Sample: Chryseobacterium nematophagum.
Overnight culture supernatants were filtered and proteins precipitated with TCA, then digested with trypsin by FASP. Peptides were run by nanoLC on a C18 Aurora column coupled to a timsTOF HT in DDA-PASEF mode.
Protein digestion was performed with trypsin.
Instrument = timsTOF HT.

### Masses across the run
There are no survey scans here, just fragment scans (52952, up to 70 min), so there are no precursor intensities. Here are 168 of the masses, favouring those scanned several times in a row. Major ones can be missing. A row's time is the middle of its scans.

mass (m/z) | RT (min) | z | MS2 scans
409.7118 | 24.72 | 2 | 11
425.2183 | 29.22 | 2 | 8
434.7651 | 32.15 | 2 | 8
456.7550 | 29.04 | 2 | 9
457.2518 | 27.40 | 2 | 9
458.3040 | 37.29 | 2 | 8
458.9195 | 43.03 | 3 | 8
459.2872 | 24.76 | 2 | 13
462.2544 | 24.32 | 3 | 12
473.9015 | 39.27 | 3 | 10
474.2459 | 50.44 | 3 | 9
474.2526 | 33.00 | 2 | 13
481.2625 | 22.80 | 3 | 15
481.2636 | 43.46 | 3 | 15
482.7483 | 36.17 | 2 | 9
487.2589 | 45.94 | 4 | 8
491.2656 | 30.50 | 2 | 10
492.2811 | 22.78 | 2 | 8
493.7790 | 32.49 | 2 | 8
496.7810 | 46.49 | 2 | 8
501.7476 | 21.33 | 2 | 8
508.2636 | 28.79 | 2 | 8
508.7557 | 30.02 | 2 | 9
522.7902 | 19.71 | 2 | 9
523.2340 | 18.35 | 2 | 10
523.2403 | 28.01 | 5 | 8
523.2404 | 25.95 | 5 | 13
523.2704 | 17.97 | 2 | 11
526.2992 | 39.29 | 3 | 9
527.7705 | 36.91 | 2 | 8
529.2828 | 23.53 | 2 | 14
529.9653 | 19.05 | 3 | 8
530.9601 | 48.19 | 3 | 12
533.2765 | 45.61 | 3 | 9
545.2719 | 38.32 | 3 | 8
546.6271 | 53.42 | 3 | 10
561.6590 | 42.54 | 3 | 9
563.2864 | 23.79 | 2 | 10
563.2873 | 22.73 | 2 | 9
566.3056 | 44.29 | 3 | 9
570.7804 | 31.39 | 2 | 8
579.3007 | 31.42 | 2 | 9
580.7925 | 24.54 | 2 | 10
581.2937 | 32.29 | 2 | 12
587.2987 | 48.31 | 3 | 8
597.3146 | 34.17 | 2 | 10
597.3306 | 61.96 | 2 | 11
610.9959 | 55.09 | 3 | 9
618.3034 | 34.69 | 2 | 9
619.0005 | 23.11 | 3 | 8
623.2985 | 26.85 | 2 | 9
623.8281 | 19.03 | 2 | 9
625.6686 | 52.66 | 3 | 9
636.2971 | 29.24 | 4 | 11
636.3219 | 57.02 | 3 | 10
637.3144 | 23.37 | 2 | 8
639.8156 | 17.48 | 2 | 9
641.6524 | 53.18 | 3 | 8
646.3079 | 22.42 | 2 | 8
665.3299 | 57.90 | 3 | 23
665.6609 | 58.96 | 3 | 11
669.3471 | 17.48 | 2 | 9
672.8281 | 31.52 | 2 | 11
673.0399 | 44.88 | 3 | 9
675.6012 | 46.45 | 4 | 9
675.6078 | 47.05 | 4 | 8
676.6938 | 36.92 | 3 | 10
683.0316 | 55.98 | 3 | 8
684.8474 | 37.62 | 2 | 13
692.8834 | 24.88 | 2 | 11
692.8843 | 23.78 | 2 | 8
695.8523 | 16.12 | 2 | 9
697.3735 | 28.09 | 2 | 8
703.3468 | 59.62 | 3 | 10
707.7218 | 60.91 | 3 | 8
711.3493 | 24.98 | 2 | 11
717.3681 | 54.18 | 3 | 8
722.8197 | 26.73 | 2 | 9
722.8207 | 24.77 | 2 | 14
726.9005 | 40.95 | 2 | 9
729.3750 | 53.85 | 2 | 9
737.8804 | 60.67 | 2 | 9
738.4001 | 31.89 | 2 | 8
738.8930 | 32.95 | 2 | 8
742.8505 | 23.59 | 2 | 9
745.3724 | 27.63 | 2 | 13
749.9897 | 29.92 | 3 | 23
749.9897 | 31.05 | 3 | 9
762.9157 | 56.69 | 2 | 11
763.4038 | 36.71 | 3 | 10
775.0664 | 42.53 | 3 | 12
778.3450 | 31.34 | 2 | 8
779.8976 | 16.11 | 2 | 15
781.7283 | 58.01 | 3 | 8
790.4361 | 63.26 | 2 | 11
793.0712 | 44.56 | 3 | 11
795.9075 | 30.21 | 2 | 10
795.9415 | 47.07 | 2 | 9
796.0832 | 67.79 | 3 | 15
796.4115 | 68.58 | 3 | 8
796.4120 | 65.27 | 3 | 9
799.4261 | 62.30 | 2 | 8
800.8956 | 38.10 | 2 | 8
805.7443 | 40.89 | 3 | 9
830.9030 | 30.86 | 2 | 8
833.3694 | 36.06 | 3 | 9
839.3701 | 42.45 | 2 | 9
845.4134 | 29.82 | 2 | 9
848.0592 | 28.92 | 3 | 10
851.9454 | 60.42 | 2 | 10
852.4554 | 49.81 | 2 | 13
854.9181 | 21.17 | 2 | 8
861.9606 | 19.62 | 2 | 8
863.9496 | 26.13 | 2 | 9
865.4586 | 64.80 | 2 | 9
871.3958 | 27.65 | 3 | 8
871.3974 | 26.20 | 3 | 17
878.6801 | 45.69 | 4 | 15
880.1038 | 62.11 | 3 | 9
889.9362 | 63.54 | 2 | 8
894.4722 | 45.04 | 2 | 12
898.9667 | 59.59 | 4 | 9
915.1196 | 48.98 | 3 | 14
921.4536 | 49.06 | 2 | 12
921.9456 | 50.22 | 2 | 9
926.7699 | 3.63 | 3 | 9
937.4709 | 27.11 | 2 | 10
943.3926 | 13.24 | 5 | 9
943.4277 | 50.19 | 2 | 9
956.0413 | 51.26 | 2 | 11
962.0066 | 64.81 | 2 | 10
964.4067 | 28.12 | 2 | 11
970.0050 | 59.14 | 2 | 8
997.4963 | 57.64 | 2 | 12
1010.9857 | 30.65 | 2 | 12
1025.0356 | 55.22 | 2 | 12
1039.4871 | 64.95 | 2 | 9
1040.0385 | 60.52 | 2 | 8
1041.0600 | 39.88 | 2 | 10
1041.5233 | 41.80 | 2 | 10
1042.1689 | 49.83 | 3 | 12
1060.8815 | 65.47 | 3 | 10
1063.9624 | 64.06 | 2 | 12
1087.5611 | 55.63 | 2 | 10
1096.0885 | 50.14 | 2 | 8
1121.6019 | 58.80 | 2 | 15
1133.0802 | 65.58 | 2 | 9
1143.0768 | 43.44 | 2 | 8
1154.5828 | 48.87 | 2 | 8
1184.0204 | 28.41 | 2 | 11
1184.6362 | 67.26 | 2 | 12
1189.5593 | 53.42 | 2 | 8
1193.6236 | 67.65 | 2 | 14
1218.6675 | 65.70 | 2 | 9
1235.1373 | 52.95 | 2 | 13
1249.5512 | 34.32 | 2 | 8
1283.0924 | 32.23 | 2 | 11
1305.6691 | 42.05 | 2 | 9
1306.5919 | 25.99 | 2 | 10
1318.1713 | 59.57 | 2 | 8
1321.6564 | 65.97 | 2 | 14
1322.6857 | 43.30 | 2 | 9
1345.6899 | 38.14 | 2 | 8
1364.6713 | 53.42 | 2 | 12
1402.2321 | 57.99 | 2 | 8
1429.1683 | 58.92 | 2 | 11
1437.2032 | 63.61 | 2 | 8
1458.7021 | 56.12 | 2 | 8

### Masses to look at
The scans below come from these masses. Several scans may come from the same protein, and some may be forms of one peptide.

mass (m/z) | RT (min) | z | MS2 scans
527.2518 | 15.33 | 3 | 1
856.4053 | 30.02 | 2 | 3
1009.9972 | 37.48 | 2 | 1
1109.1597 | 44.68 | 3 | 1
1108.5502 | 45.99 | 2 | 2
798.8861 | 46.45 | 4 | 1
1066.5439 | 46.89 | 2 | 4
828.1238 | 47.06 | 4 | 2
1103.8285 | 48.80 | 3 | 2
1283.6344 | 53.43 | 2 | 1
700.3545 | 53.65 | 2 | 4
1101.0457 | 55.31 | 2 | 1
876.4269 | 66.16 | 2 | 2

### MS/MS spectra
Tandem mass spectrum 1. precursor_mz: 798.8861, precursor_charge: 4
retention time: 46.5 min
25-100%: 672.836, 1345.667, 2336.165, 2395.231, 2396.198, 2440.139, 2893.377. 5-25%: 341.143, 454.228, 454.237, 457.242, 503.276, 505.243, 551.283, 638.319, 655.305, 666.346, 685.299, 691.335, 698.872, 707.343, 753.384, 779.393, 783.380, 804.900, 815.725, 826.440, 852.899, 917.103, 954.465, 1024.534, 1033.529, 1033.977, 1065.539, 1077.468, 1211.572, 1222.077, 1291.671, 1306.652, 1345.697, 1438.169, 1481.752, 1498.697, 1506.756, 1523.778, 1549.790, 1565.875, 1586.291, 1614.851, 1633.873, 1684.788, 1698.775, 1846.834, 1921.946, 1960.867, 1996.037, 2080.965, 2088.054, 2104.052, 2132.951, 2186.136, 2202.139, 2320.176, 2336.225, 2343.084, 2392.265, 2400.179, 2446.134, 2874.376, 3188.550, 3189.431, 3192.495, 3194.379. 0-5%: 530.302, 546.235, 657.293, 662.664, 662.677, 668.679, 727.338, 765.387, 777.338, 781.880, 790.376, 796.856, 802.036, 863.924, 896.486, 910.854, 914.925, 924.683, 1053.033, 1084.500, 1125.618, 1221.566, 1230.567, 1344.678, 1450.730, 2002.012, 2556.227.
Marked peaks: 638.319 (y5) | 1498.697 (y12) | 1698.775 (y14 +AE) | 1960.867 (y16 +DF) | 2132.951 (y18 +TA) | 2343.084 (y20 +PL) | 2893.377 (y25) | 753.384 (b7) | 457.242 (y4-H2O) | 914.925 (y15-NH3^2) | 1438.169 (y25-H2O^2) | 551.283 (internal PENLP)
Sequence: DAIPENLPPLTADFAEDKDVC[Carbamidomethyl]KN[Deamidated]YQEAK, 0.55; or something unlisted, 0.45

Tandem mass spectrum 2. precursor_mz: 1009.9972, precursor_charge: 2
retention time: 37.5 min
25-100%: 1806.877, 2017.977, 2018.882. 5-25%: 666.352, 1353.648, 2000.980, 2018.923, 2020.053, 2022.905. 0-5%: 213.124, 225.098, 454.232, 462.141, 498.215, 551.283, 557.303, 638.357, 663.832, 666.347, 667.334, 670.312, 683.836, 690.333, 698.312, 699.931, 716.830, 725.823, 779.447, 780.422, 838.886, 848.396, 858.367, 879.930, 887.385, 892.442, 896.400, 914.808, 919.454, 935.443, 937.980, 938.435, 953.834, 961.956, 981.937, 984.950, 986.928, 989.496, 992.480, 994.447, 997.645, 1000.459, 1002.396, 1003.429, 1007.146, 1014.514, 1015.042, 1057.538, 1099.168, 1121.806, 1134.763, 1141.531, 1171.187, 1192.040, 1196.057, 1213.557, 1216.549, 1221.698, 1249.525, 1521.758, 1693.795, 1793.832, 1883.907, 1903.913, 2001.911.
Marked peaks: 213.124 (y2 +PP) | 666.347 (y6) | 1521.758 (y14) | 225.098 (b2 +SH) | 498.215 (b4 +C[Carbamidomethyl]I) | 1353.648 (b12) | 1693.795 (b15 +PEN) | 1806.877 (b16 +L) | 1903.913 (b17 +P) | 551.283 (y5-H2O) | 838.886 (b15-NH3^2)
Sequence: SHC[Carbamidomethyl]IAEVEKDAIPENLPP, 0.55; or something unlisted, 0.45

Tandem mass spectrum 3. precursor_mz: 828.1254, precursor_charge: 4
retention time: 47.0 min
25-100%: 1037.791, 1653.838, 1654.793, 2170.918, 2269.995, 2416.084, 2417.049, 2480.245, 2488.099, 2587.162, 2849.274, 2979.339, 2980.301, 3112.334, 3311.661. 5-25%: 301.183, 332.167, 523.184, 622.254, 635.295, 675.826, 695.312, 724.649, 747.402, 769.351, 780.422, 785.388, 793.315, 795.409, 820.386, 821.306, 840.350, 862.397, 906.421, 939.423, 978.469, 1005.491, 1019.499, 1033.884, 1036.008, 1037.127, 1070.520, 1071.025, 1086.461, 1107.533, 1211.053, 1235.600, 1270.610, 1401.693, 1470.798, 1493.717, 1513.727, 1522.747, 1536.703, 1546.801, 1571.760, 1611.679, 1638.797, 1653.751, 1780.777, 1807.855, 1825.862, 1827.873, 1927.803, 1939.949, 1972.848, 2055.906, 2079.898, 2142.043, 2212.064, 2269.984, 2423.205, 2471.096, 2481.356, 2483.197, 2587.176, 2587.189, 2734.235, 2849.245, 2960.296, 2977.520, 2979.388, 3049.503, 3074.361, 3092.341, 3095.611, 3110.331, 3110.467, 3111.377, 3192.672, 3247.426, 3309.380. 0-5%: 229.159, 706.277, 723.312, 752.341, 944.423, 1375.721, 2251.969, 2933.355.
Marked peaks: 301.183 (y3 +GPK) | 747.402 (y7) | 978.469 (y9 +AC[Carbamidomethyl]) | 1107.533 (y10 +E) | 1235.600 (y11 +K) | 675.826 (y12^2 +D) | 1536.703 (y14 +AD) | 1927.803 (y17 +C[Carbamidomethyl]C[Carbamidomethyl]A) | 2055.906 (y18 +K) | 2170.918 (y19 +D) | 2269.984 (y20 +V) | 2417.049 (y21 +F) | 2488.099 (y22 +A) | 2587.162 (y23 +V) | 2734.235 (y24 +F) | 2849.245 (y25 +N[Deamidated]) | 1037.127 (y27^3 +ME) | 332.167 (b3 +TVM) | 723.312 (b6 +EN[Deamidated]F) | 2251.969 (y20-H2O) | 2471.096 (y22-NH3) | 2960.296 (y26-H2O) | 3092.341 (y27-NH3) | 706.277 (b6-NH3) | 695.312 (a6) | 523.184 (internal MEN[Deamidated]F)
Sequence: TVMEN[Deamidated]FVAFVDKC[Carbamidomethyl]C[Carbamidomethyl]AADDKEAC[Carbamidomethyl]FAVEGPK, 0.90

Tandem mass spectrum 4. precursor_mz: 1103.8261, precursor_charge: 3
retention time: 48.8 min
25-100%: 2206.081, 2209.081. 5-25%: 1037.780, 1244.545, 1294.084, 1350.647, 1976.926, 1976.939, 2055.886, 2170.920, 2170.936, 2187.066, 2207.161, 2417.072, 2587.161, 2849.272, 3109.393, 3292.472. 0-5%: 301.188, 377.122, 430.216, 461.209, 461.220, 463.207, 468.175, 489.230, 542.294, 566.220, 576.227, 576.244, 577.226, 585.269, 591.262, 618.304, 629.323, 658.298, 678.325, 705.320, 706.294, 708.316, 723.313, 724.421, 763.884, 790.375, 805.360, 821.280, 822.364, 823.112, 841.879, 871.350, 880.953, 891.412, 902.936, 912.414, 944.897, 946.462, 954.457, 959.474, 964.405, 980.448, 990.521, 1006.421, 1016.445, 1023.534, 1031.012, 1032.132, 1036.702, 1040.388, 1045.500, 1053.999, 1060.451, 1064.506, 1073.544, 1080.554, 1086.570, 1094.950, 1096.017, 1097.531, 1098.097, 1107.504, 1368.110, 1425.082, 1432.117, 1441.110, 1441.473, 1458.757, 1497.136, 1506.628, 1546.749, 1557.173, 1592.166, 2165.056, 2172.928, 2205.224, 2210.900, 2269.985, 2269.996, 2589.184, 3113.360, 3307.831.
Same neutral mass as scan 3, at another charge, but 2 min later. Recurring here: that scan's b6, y3, y18, y19, y20, y21, y23 and y25.
Marked peaks: 301.188 (y3 +GPK) | 1107.504 (y10) | 618.304 (y11^2 +K) | 1350.647 (y12 +D) | 964.405 (y17^2) | 2055.886 (y18 +K) | 2170.920 (y19 +D) | 2269.985 (y20 +V) | 2417.072 (y21 +F) | 1244.545 (y22^2 +A) | 2587.161 (y23 +V) | 1294.084 (y23^2) | 2849.272 (y25 +N[Deamidated]F) | 3109.393 (y27 +ME) | 461.209 (b4) | 576.227 (b5 +N[Deamidated]) | 723.313 (b6 +F) | 822.364 (b7 +V) | 805.360 (b7-NH3) | 1432.117 (b25-NH3^2)
Sequence: TVMEN[Deamidated]FVAFVDKC[Carbamidomethyl]C[Carbamidomethyl]AADDKEAC[Carbamidomethyl]FAVEGPK, 0.95

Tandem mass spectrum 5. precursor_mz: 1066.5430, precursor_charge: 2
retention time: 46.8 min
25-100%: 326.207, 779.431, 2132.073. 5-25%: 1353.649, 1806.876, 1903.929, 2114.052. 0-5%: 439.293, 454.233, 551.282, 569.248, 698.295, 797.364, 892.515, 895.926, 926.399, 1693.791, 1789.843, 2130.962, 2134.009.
Marked peaks: 326.207 (y3 +PPL) | 439.293 (y4 +L) | 779.431 (y7 +PEN) | 892.515 (y8 +I) | 569.248 (b5) | 698.295 (b6 +E) | 797.364 (b7 +V) | 926.399 (b8 +E) | 1353.649 (b12) | 1693.791 (b15 +PEN) | 1806.876 (b16 +L) | 1903.929 (b17 +P) | 1789.843 (b16-NH3) | 2132.073 (precursor) | 454.233 (internal IPEN) | 551.282 (internal PENLP)
Sequence: SHC[Carbamidomethyl]IAEVEKDAIPENLPPL, 0.99

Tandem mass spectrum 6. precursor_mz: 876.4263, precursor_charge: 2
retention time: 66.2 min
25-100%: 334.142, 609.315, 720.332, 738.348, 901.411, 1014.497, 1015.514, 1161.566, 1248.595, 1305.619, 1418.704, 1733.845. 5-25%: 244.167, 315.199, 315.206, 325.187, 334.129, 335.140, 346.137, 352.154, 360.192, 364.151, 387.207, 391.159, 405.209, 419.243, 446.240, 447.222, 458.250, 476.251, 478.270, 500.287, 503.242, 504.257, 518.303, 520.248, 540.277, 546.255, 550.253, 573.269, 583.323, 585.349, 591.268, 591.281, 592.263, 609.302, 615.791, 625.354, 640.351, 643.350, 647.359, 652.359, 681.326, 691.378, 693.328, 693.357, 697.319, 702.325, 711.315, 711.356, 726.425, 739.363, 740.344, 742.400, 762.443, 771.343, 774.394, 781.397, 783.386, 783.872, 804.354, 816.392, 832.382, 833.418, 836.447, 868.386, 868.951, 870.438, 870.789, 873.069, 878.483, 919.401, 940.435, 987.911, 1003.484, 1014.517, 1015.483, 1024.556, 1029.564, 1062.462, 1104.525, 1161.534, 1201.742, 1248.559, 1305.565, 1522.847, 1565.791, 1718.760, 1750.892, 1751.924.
Marked peaks: 446.240 (y3 +S[Formyl]RR) | 609.315 (y4 +Y) | 901.411 (y6 +YE) | 1161.566 (y8 +FL) | 1248.595 (y9 +S) | 1305.619 (y10 +G) | 1418.704 (y11 +L) | 1565.791 (y12 +F) | 783.386 (y12^2) | 334.142 (b3 +DAF) | 447.222 (b4 +L) | 591.281 (b6 +GS) | 738.348 (b7 +F) | 1014.497 (b9 +LY) | 615.791 (y9-H2O^2) | 774.394 (y12-H2O^2) | 573.269 (b6-H2O) | 720.332 (b7-H2O) | 833.418 (b8-H2O)
Sequence: DAFLGSFLYEYS[Formyl]RR, 0.80; or something unlisted, 0.20

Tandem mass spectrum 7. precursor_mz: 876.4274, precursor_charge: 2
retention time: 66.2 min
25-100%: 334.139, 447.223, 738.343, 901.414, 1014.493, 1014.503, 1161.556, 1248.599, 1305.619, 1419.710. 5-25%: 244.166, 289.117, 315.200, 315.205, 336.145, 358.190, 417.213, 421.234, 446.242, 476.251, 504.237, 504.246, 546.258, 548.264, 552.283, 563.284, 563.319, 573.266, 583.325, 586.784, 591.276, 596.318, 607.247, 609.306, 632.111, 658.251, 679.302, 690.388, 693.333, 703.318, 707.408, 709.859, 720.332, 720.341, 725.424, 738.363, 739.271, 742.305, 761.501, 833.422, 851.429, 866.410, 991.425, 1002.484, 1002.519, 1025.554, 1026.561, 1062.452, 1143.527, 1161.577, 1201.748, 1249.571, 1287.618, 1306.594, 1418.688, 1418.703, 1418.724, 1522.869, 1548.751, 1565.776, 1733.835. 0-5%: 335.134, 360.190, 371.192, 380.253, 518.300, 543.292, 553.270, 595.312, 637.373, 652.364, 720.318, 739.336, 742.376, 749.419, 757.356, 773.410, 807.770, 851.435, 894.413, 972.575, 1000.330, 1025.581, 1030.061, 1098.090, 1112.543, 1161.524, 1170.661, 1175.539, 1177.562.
Marked peaks: 446.242 (y3 +S[Formyl]RR) | 609.306 (y4 +Y) | 901.414 (y6 +YE) | 1014.503 (y7 +L) | 1161.577 (y8 +F) | 1248.599 (y9 +S) | 1305.619 (y10 +G) | 1418.703 (y11 +L) | 709.859 (y11^2) | 1565.776 (y12 +F) | 334.139 (b3 +DAF) | 447.223 (b4 +L) | 504.246 (b5 +G) | 591.276 (b6 +S) | 738.343 (b7 +F) | 851.429 (b8 +L) | 1014.493 (b9 +Y) | 1143.527 (b10 +E) | 1306.594 (b11 +Y) | 720.341 (y5-H2O) | 1287.618 (y10-H2O) | 1548.751 (y12-NH3) | 573.266 (b6-H2O) | 720.332 (b7-H2O) | 833.422 (b8-H2O) | 476.251 (a5) | 563.284 (a6) | 1419.710 (y11 M+1)
Sequence: DAFLGSFLYEYS[Formyl]RR, 0.85; or something unlisted, 0.15

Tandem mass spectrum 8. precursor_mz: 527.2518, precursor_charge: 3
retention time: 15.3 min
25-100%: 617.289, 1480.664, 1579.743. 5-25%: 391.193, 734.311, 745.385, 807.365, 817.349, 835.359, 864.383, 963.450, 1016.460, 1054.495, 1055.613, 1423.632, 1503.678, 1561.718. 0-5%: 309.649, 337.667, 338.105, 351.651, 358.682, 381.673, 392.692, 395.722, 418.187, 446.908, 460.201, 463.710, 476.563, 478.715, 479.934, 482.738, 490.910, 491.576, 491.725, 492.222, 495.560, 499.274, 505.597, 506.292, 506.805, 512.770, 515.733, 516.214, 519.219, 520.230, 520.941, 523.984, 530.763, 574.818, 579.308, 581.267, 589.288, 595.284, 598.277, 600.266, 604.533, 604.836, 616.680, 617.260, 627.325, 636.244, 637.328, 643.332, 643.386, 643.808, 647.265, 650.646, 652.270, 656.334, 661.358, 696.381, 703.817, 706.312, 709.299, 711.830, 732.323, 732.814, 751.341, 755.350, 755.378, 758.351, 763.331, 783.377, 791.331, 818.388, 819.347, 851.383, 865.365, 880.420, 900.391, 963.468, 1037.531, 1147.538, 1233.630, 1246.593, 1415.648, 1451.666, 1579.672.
Marked peaks: 391.193 (y3 +SER) | 520.230 (y4 +E) | 617.289 (y5 +P) | 745.385 (y6 +K) | 1423.632 (y11) | 1480.664 (y12 +G) | 734.311 (b6) | 835.359 (b7 +T) | 418.187 (b7^2) | 963.450 (b8 +K) | 530.763 (b9^2 +P) | 595.284 (b10^2 +E) | 600.266 (y5-NH3) | 703.817 (y11-NH3^2) | 732.323 (y12-NH3^2) | 817.349 (b7-H2O) | 706.312 (a6) | 807.365 (a7) | 1579.743 (precursor)
Sequence: VGTRC[Carbamidomethyl]C[Carbamidomethyl]TKPESER, 0.99

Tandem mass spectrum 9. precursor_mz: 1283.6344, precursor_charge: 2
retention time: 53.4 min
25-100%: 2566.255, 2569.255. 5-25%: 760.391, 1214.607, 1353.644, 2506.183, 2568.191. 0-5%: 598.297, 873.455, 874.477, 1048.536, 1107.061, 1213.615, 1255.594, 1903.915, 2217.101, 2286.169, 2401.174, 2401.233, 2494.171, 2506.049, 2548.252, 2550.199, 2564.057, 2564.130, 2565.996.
Relative to scan 5, the neutral mass is about 434.18 Da heavier. Recurring here: scan 5's b12 and b17. Shifted by that mass: that scan's y3 to 760.391 (y7 here), y7 to 1213.615 (y11 here).
Marked peaks: 760.391 (y7) | 873.455 (y8 +L) | 1213.615 (y11 +PEN) | 1353.644 (b12) | 1903.915 (b17) | 2286.169 (b21) | 2401.174 (b22 +D) | 1048.536 (b19-H2O^2) | 2566.255 (precursor)
Sequence: SHC[Carbamidomethyl]IAEVEKDAIPENLPPLTADF, 0.90

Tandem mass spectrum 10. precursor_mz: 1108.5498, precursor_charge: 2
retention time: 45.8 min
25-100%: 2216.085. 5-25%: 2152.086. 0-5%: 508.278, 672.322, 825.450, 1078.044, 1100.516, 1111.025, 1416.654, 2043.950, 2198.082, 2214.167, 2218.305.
Marked peaks: 508.278 (y4) | 825.450 (y7 +FVA) | 1416.654 (y12) | 672.322 (b6) | 2216.085 (precursor)
Sequence: ATEEQLKTVM[Oxidation]EN[Deamidated]FVAFVDK, 0.50; or something unlisted, 0.50

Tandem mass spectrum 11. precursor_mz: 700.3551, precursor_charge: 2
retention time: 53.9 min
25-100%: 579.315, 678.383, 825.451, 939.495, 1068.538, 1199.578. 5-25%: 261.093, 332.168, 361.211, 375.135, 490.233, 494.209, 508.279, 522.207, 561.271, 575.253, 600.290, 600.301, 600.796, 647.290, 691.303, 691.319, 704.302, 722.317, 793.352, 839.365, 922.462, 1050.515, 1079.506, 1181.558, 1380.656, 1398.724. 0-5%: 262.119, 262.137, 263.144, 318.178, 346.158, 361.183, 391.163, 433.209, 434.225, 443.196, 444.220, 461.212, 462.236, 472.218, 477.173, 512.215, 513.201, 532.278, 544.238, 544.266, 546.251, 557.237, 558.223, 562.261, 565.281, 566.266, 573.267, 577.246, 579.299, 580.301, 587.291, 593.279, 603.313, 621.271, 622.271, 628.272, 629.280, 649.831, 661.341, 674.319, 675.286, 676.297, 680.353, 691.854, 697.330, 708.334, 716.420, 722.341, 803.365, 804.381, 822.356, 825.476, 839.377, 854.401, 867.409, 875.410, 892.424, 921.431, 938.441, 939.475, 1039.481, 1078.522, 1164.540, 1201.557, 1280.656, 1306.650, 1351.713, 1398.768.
Marked peaks: 262.137 (y2 +DK) | 361.211 (y3 +V) | 508.279 (y4 +F) | 579.315 (y5 +A) | 678.383 (y6 +V) | 825.451 (y7 +F) | 939.495 (y8 +N) | 1068.538 (y9 +E) | 1199.578 (y10 +M) | 600.290 (y10^2) | 649.831 (y11^2 +V) | 332.168 (b3 +TVM) | 461.212 (b4 +E) | 575.253 (b5 +N) | 722.317 (b6 +F) | 892.424 (b8 +VA) | 1039.481 (b9 +F) | 922.462 (y8-NH3) | 1050.515 (y9-H2O) | 1181.558 (y10-H2O) | 1280.656 (y11-H2O) | 443.196 (b4-H2O) | 557.237 (b5-H2O) | 558.223 (b5-NH3) | 704.302 (b6-H2O) | 803.365 (b7-H2O) | 875.410 (b8-NH3) | 433.209 (a4) | 261.093 (internal ME) | 262.119 (internal NF) | 375.135 (internal MEN) | 391.163 (internal ENF) | 490.233 (internal ENFV) | 522.207 (internal MENF) | 600.796 (y10^2 M+1)
Sequence: TVMENFVAFVDK, 0.99

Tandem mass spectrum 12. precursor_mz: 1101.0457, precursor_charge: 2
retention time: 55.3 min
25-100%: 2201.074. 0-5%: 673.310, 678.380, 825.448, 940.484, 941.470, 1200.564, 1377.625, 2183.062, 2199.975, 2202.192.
Marked peaks: 678.380 (y6) | 825.448 (y7 +F) | 940.484 (y8 +N[Deamidated]) | 1200.564 (y10 +ME) | 673.310 (b6) | 941.470 (y16-H2O^2) | 2201.074 (precursor)
Sequence: ATEEQ[Deamidated]LKTVMEN[Deamidated]FVAFVDK, 0.60; or ATEEQLKTVMEN[Deamidated]FVAFVDK as its M+1 isotope, 0.25; or something unlisted, 0.15
The 1 Da shift has two readings: isotope or deamidation.

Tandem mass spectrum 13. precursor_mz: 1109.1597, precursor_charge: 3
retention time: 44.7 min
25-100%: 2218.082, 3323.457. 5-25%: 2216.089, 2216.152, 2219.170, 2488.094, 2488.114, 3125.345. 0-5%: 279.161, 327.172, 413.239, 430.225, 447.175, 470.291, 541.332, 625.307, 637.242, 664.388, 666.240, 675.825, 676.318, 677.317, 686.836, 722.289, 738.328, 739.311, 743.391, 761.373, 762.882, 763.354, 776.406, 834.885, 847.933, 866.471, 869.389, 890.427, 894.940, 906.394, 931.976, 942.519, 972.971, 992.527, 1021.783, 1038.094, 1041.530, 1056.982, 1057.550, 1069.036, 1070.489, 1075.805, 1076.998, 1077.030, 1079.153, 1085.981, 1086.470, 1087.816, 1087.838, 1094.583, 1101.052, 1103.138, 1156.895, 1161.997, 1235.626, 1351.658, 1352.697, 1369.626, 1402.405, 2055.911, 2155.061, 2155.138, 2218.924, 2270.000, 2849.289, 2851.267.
Compared with scan 3, this peptide measures about 15.98 Da heavier. Recurring here: scan 3's y11, y12^2, y18, y20, y22 and y25. Moved by the same mass: scan 3's b6 to 739.311.
Marked peaks: 430.225 (y4) | 1235.626 (y11) | 675.825 (y12^2 +D) | 2055.911 (y18) | 1085.981 (y19^2 +D) | 2270.000 (y20 +V) | 2488.094 (y22 +AF) | 2849.289 (y25 +N[Deamidated]FV) | 3125.345 (y27 +M[Oxidation]E) | 739.311 (b6) | 2218.924 (b19) | 890.427 (y8-NH3) | 1103.138 (precursor-H2O^3)
Sequence: TVM[Oxidation]EN[Deamidated]FVAFVDKC[Carbamidomethyl]C[Carbamidomethyl]AADDKEAC[Carbamidomethyl]FAVEGPK, 0.50; or TVM[Oxidation]ENFVAFVDKC[Carbamidomethyl]C[Carbamidomethyl]AADDKEAC[Carbamidomethyl]FAVEGPK as its M+1 isotope, 0.20; or something unlisted, 0.30
The 1 Da shift has two readings: isotope or deamidation.

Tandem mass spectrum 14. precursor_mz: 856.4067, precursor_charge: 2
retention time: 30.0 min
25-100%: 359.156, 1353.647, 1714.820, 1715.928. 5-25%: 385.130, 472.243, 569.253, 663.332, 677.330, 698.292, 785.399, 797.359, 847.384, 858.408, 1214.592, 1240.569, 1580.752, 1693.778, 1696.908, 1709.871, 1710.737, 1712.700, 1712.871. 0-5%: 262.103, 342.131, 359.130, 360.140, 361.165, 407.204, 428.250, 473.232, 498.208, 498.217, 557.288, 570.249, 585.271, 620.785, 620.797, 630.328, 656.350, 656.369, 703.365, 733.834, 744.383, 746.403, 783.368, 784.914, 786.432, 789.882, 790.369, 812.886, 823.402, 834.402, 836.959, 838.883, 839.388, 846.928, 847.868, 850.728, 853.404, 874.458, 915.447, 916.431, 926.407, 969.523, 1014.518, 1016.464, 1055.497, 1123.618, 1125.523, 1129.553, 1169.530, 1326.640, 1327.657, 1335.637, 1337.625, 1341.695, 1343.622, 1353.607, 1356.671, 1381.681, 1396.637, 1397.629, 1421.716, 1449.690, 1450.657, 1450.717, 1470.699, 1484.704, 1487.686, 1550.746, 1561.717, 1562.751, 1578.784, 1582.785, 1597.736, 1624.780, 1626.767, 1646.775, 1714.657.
Compared with scan 5, the neutral mass is about 420.27 Da lighter. Shared peaks include that scan's b5, b6, b7, b8 and b12. Moved by the same mass: that scan's y7 to 359.156 (y3 here), y8 to 472.243 (y4 here).
Marked peaks: 262.103 (y2 +EN) | 359.156 (y3 +P) | 472.243 (y4 +I) | 915.447 (y8) | 1014.518 (y9 +V) | 1214.592 (y11 +AE) | 1327.657 (y12 +I) | 1487.686 (y13 +C[Carbamidomethyl]) | 1624.780 (y14 +H) | 812.886 (y14^2) | 385.130 (b3 +SHC[Carbamidomethyl]) | 498.217 (b4 +I) | 569.253 (b5 +A) | 698.292 (b6 +E) | 797.359 (b7 +V) | 926.407 (b8 +E) | 1169.530 (b10 +KD) | 585.271 (b10^2) | 1240.569 (b11 +A) | 620.785 (b11^2) | 1353.647 (b12 +I) | 677.330 (b12^2) | 1450.717 (b13 +P) | 790.369 (b14^2 +E) | 342.131 (y3-NH3) | 1125.523 (y10-H2O) | 1470.699 (y13-NH3) | 1335.637 (b12-H2O) | 1561.717 (b14-H2O) | 847.384 (precursor-H2O^2) | 428.250 (internal KDAI)
Sequence: SHC[Carbamidomethyl]IAEVEKDAIPEN, 0.99

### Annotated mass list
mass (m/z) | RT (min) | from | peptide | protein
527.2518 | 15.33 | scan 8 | VGTRC[Carbamidomethyl]C[Carbamidomethyl]TKPESER | ALB of Bos taurus, a contaminant
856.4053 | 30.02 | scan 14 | SHC[Carbamidomethyl]IAEVEKDAIPEN | ALB of Bos taurus, a contaminant
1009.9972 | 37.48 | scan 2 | SHC[Carbamidomethyl]IAEVEKDAIPENLPP (uncertain) | ALB of Bos taurus, a contaminant, if the peptide is right
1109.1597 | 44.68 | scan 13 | TVM[Oxidation]EN[Deamidated]FVAFVDKC[Carbamidomethyl]C[Carbamidomethyl]AADDKEAC[Carbamidomethyl]FAVEGPK (uncertain) | ALB of Bos taurus, a contaminant, if the peptide is right
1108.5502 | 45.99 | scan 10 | ATEEQLKTVM[Oxidation]EN[Deamidated]FVAFVDK (uncertain) | ALB of Bos taurus, a contaminant, if the peptide is right
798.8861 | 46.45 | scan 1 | DAIPENLPPLTADFAEDKDVC[Carbamidomethyl]KN[Deamidated]YQEAK (uncertain) | ALB of Bos taurus, a contaminant, if the peptide is right
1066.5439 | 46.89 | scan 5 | SHC[Carbamidomethyl]IAEVEKDAIPENLPPL | ALB of Bos taurus, a contaminant
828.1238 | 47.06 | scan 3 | TVMEN[Deamidated]FVAFVDKC[Carbamidomethyl]C[Carbamidomethyl]AADDKEAC[Carbamidomethyl]FAVEGPK | ALB of Bos taurus, a contaminant
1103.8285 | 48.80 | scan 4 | TVMEN[Deamidated]FVAFVDKC[Carbamidomethyl]C[Carbamidomethyl]AADDKEAC[Carbamidomethyl]FAVEGPK | ALB of Bos taurus, a contaminant
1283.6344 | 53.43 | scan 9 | SHC[Carbamidomethyl]IAEVEKDAIPENLPPLTADF | ALB of Bos taurus, a contaminant
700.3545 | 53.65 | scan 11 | TVMENFVAFVDK | ALB of Bos taurus, a contaminant
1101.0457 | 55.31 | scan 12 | ATEEQ[Deamidated]LKTVMEN[Deamidated]FVAFVDK (uncertain) | ALB of Bos taurus, a contaminant, if the peptide is right
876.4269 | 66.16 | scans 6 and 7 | DAFLGSFLYEYS[Formyl]RR | ALB of Bos taurus, a contaminant

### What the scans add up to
- Scans 3, 4, 5, 7, 8, 9, 11 and 14: 7 peptides of Albumin (ALB, P02769, Bos taurus), a common contaminant. These scans cover residues 310-332, 347-360, 456-468 and 569-597 of its 607 residues. Scans 1, 2, 6, 10, 12 and 13 may belong here too.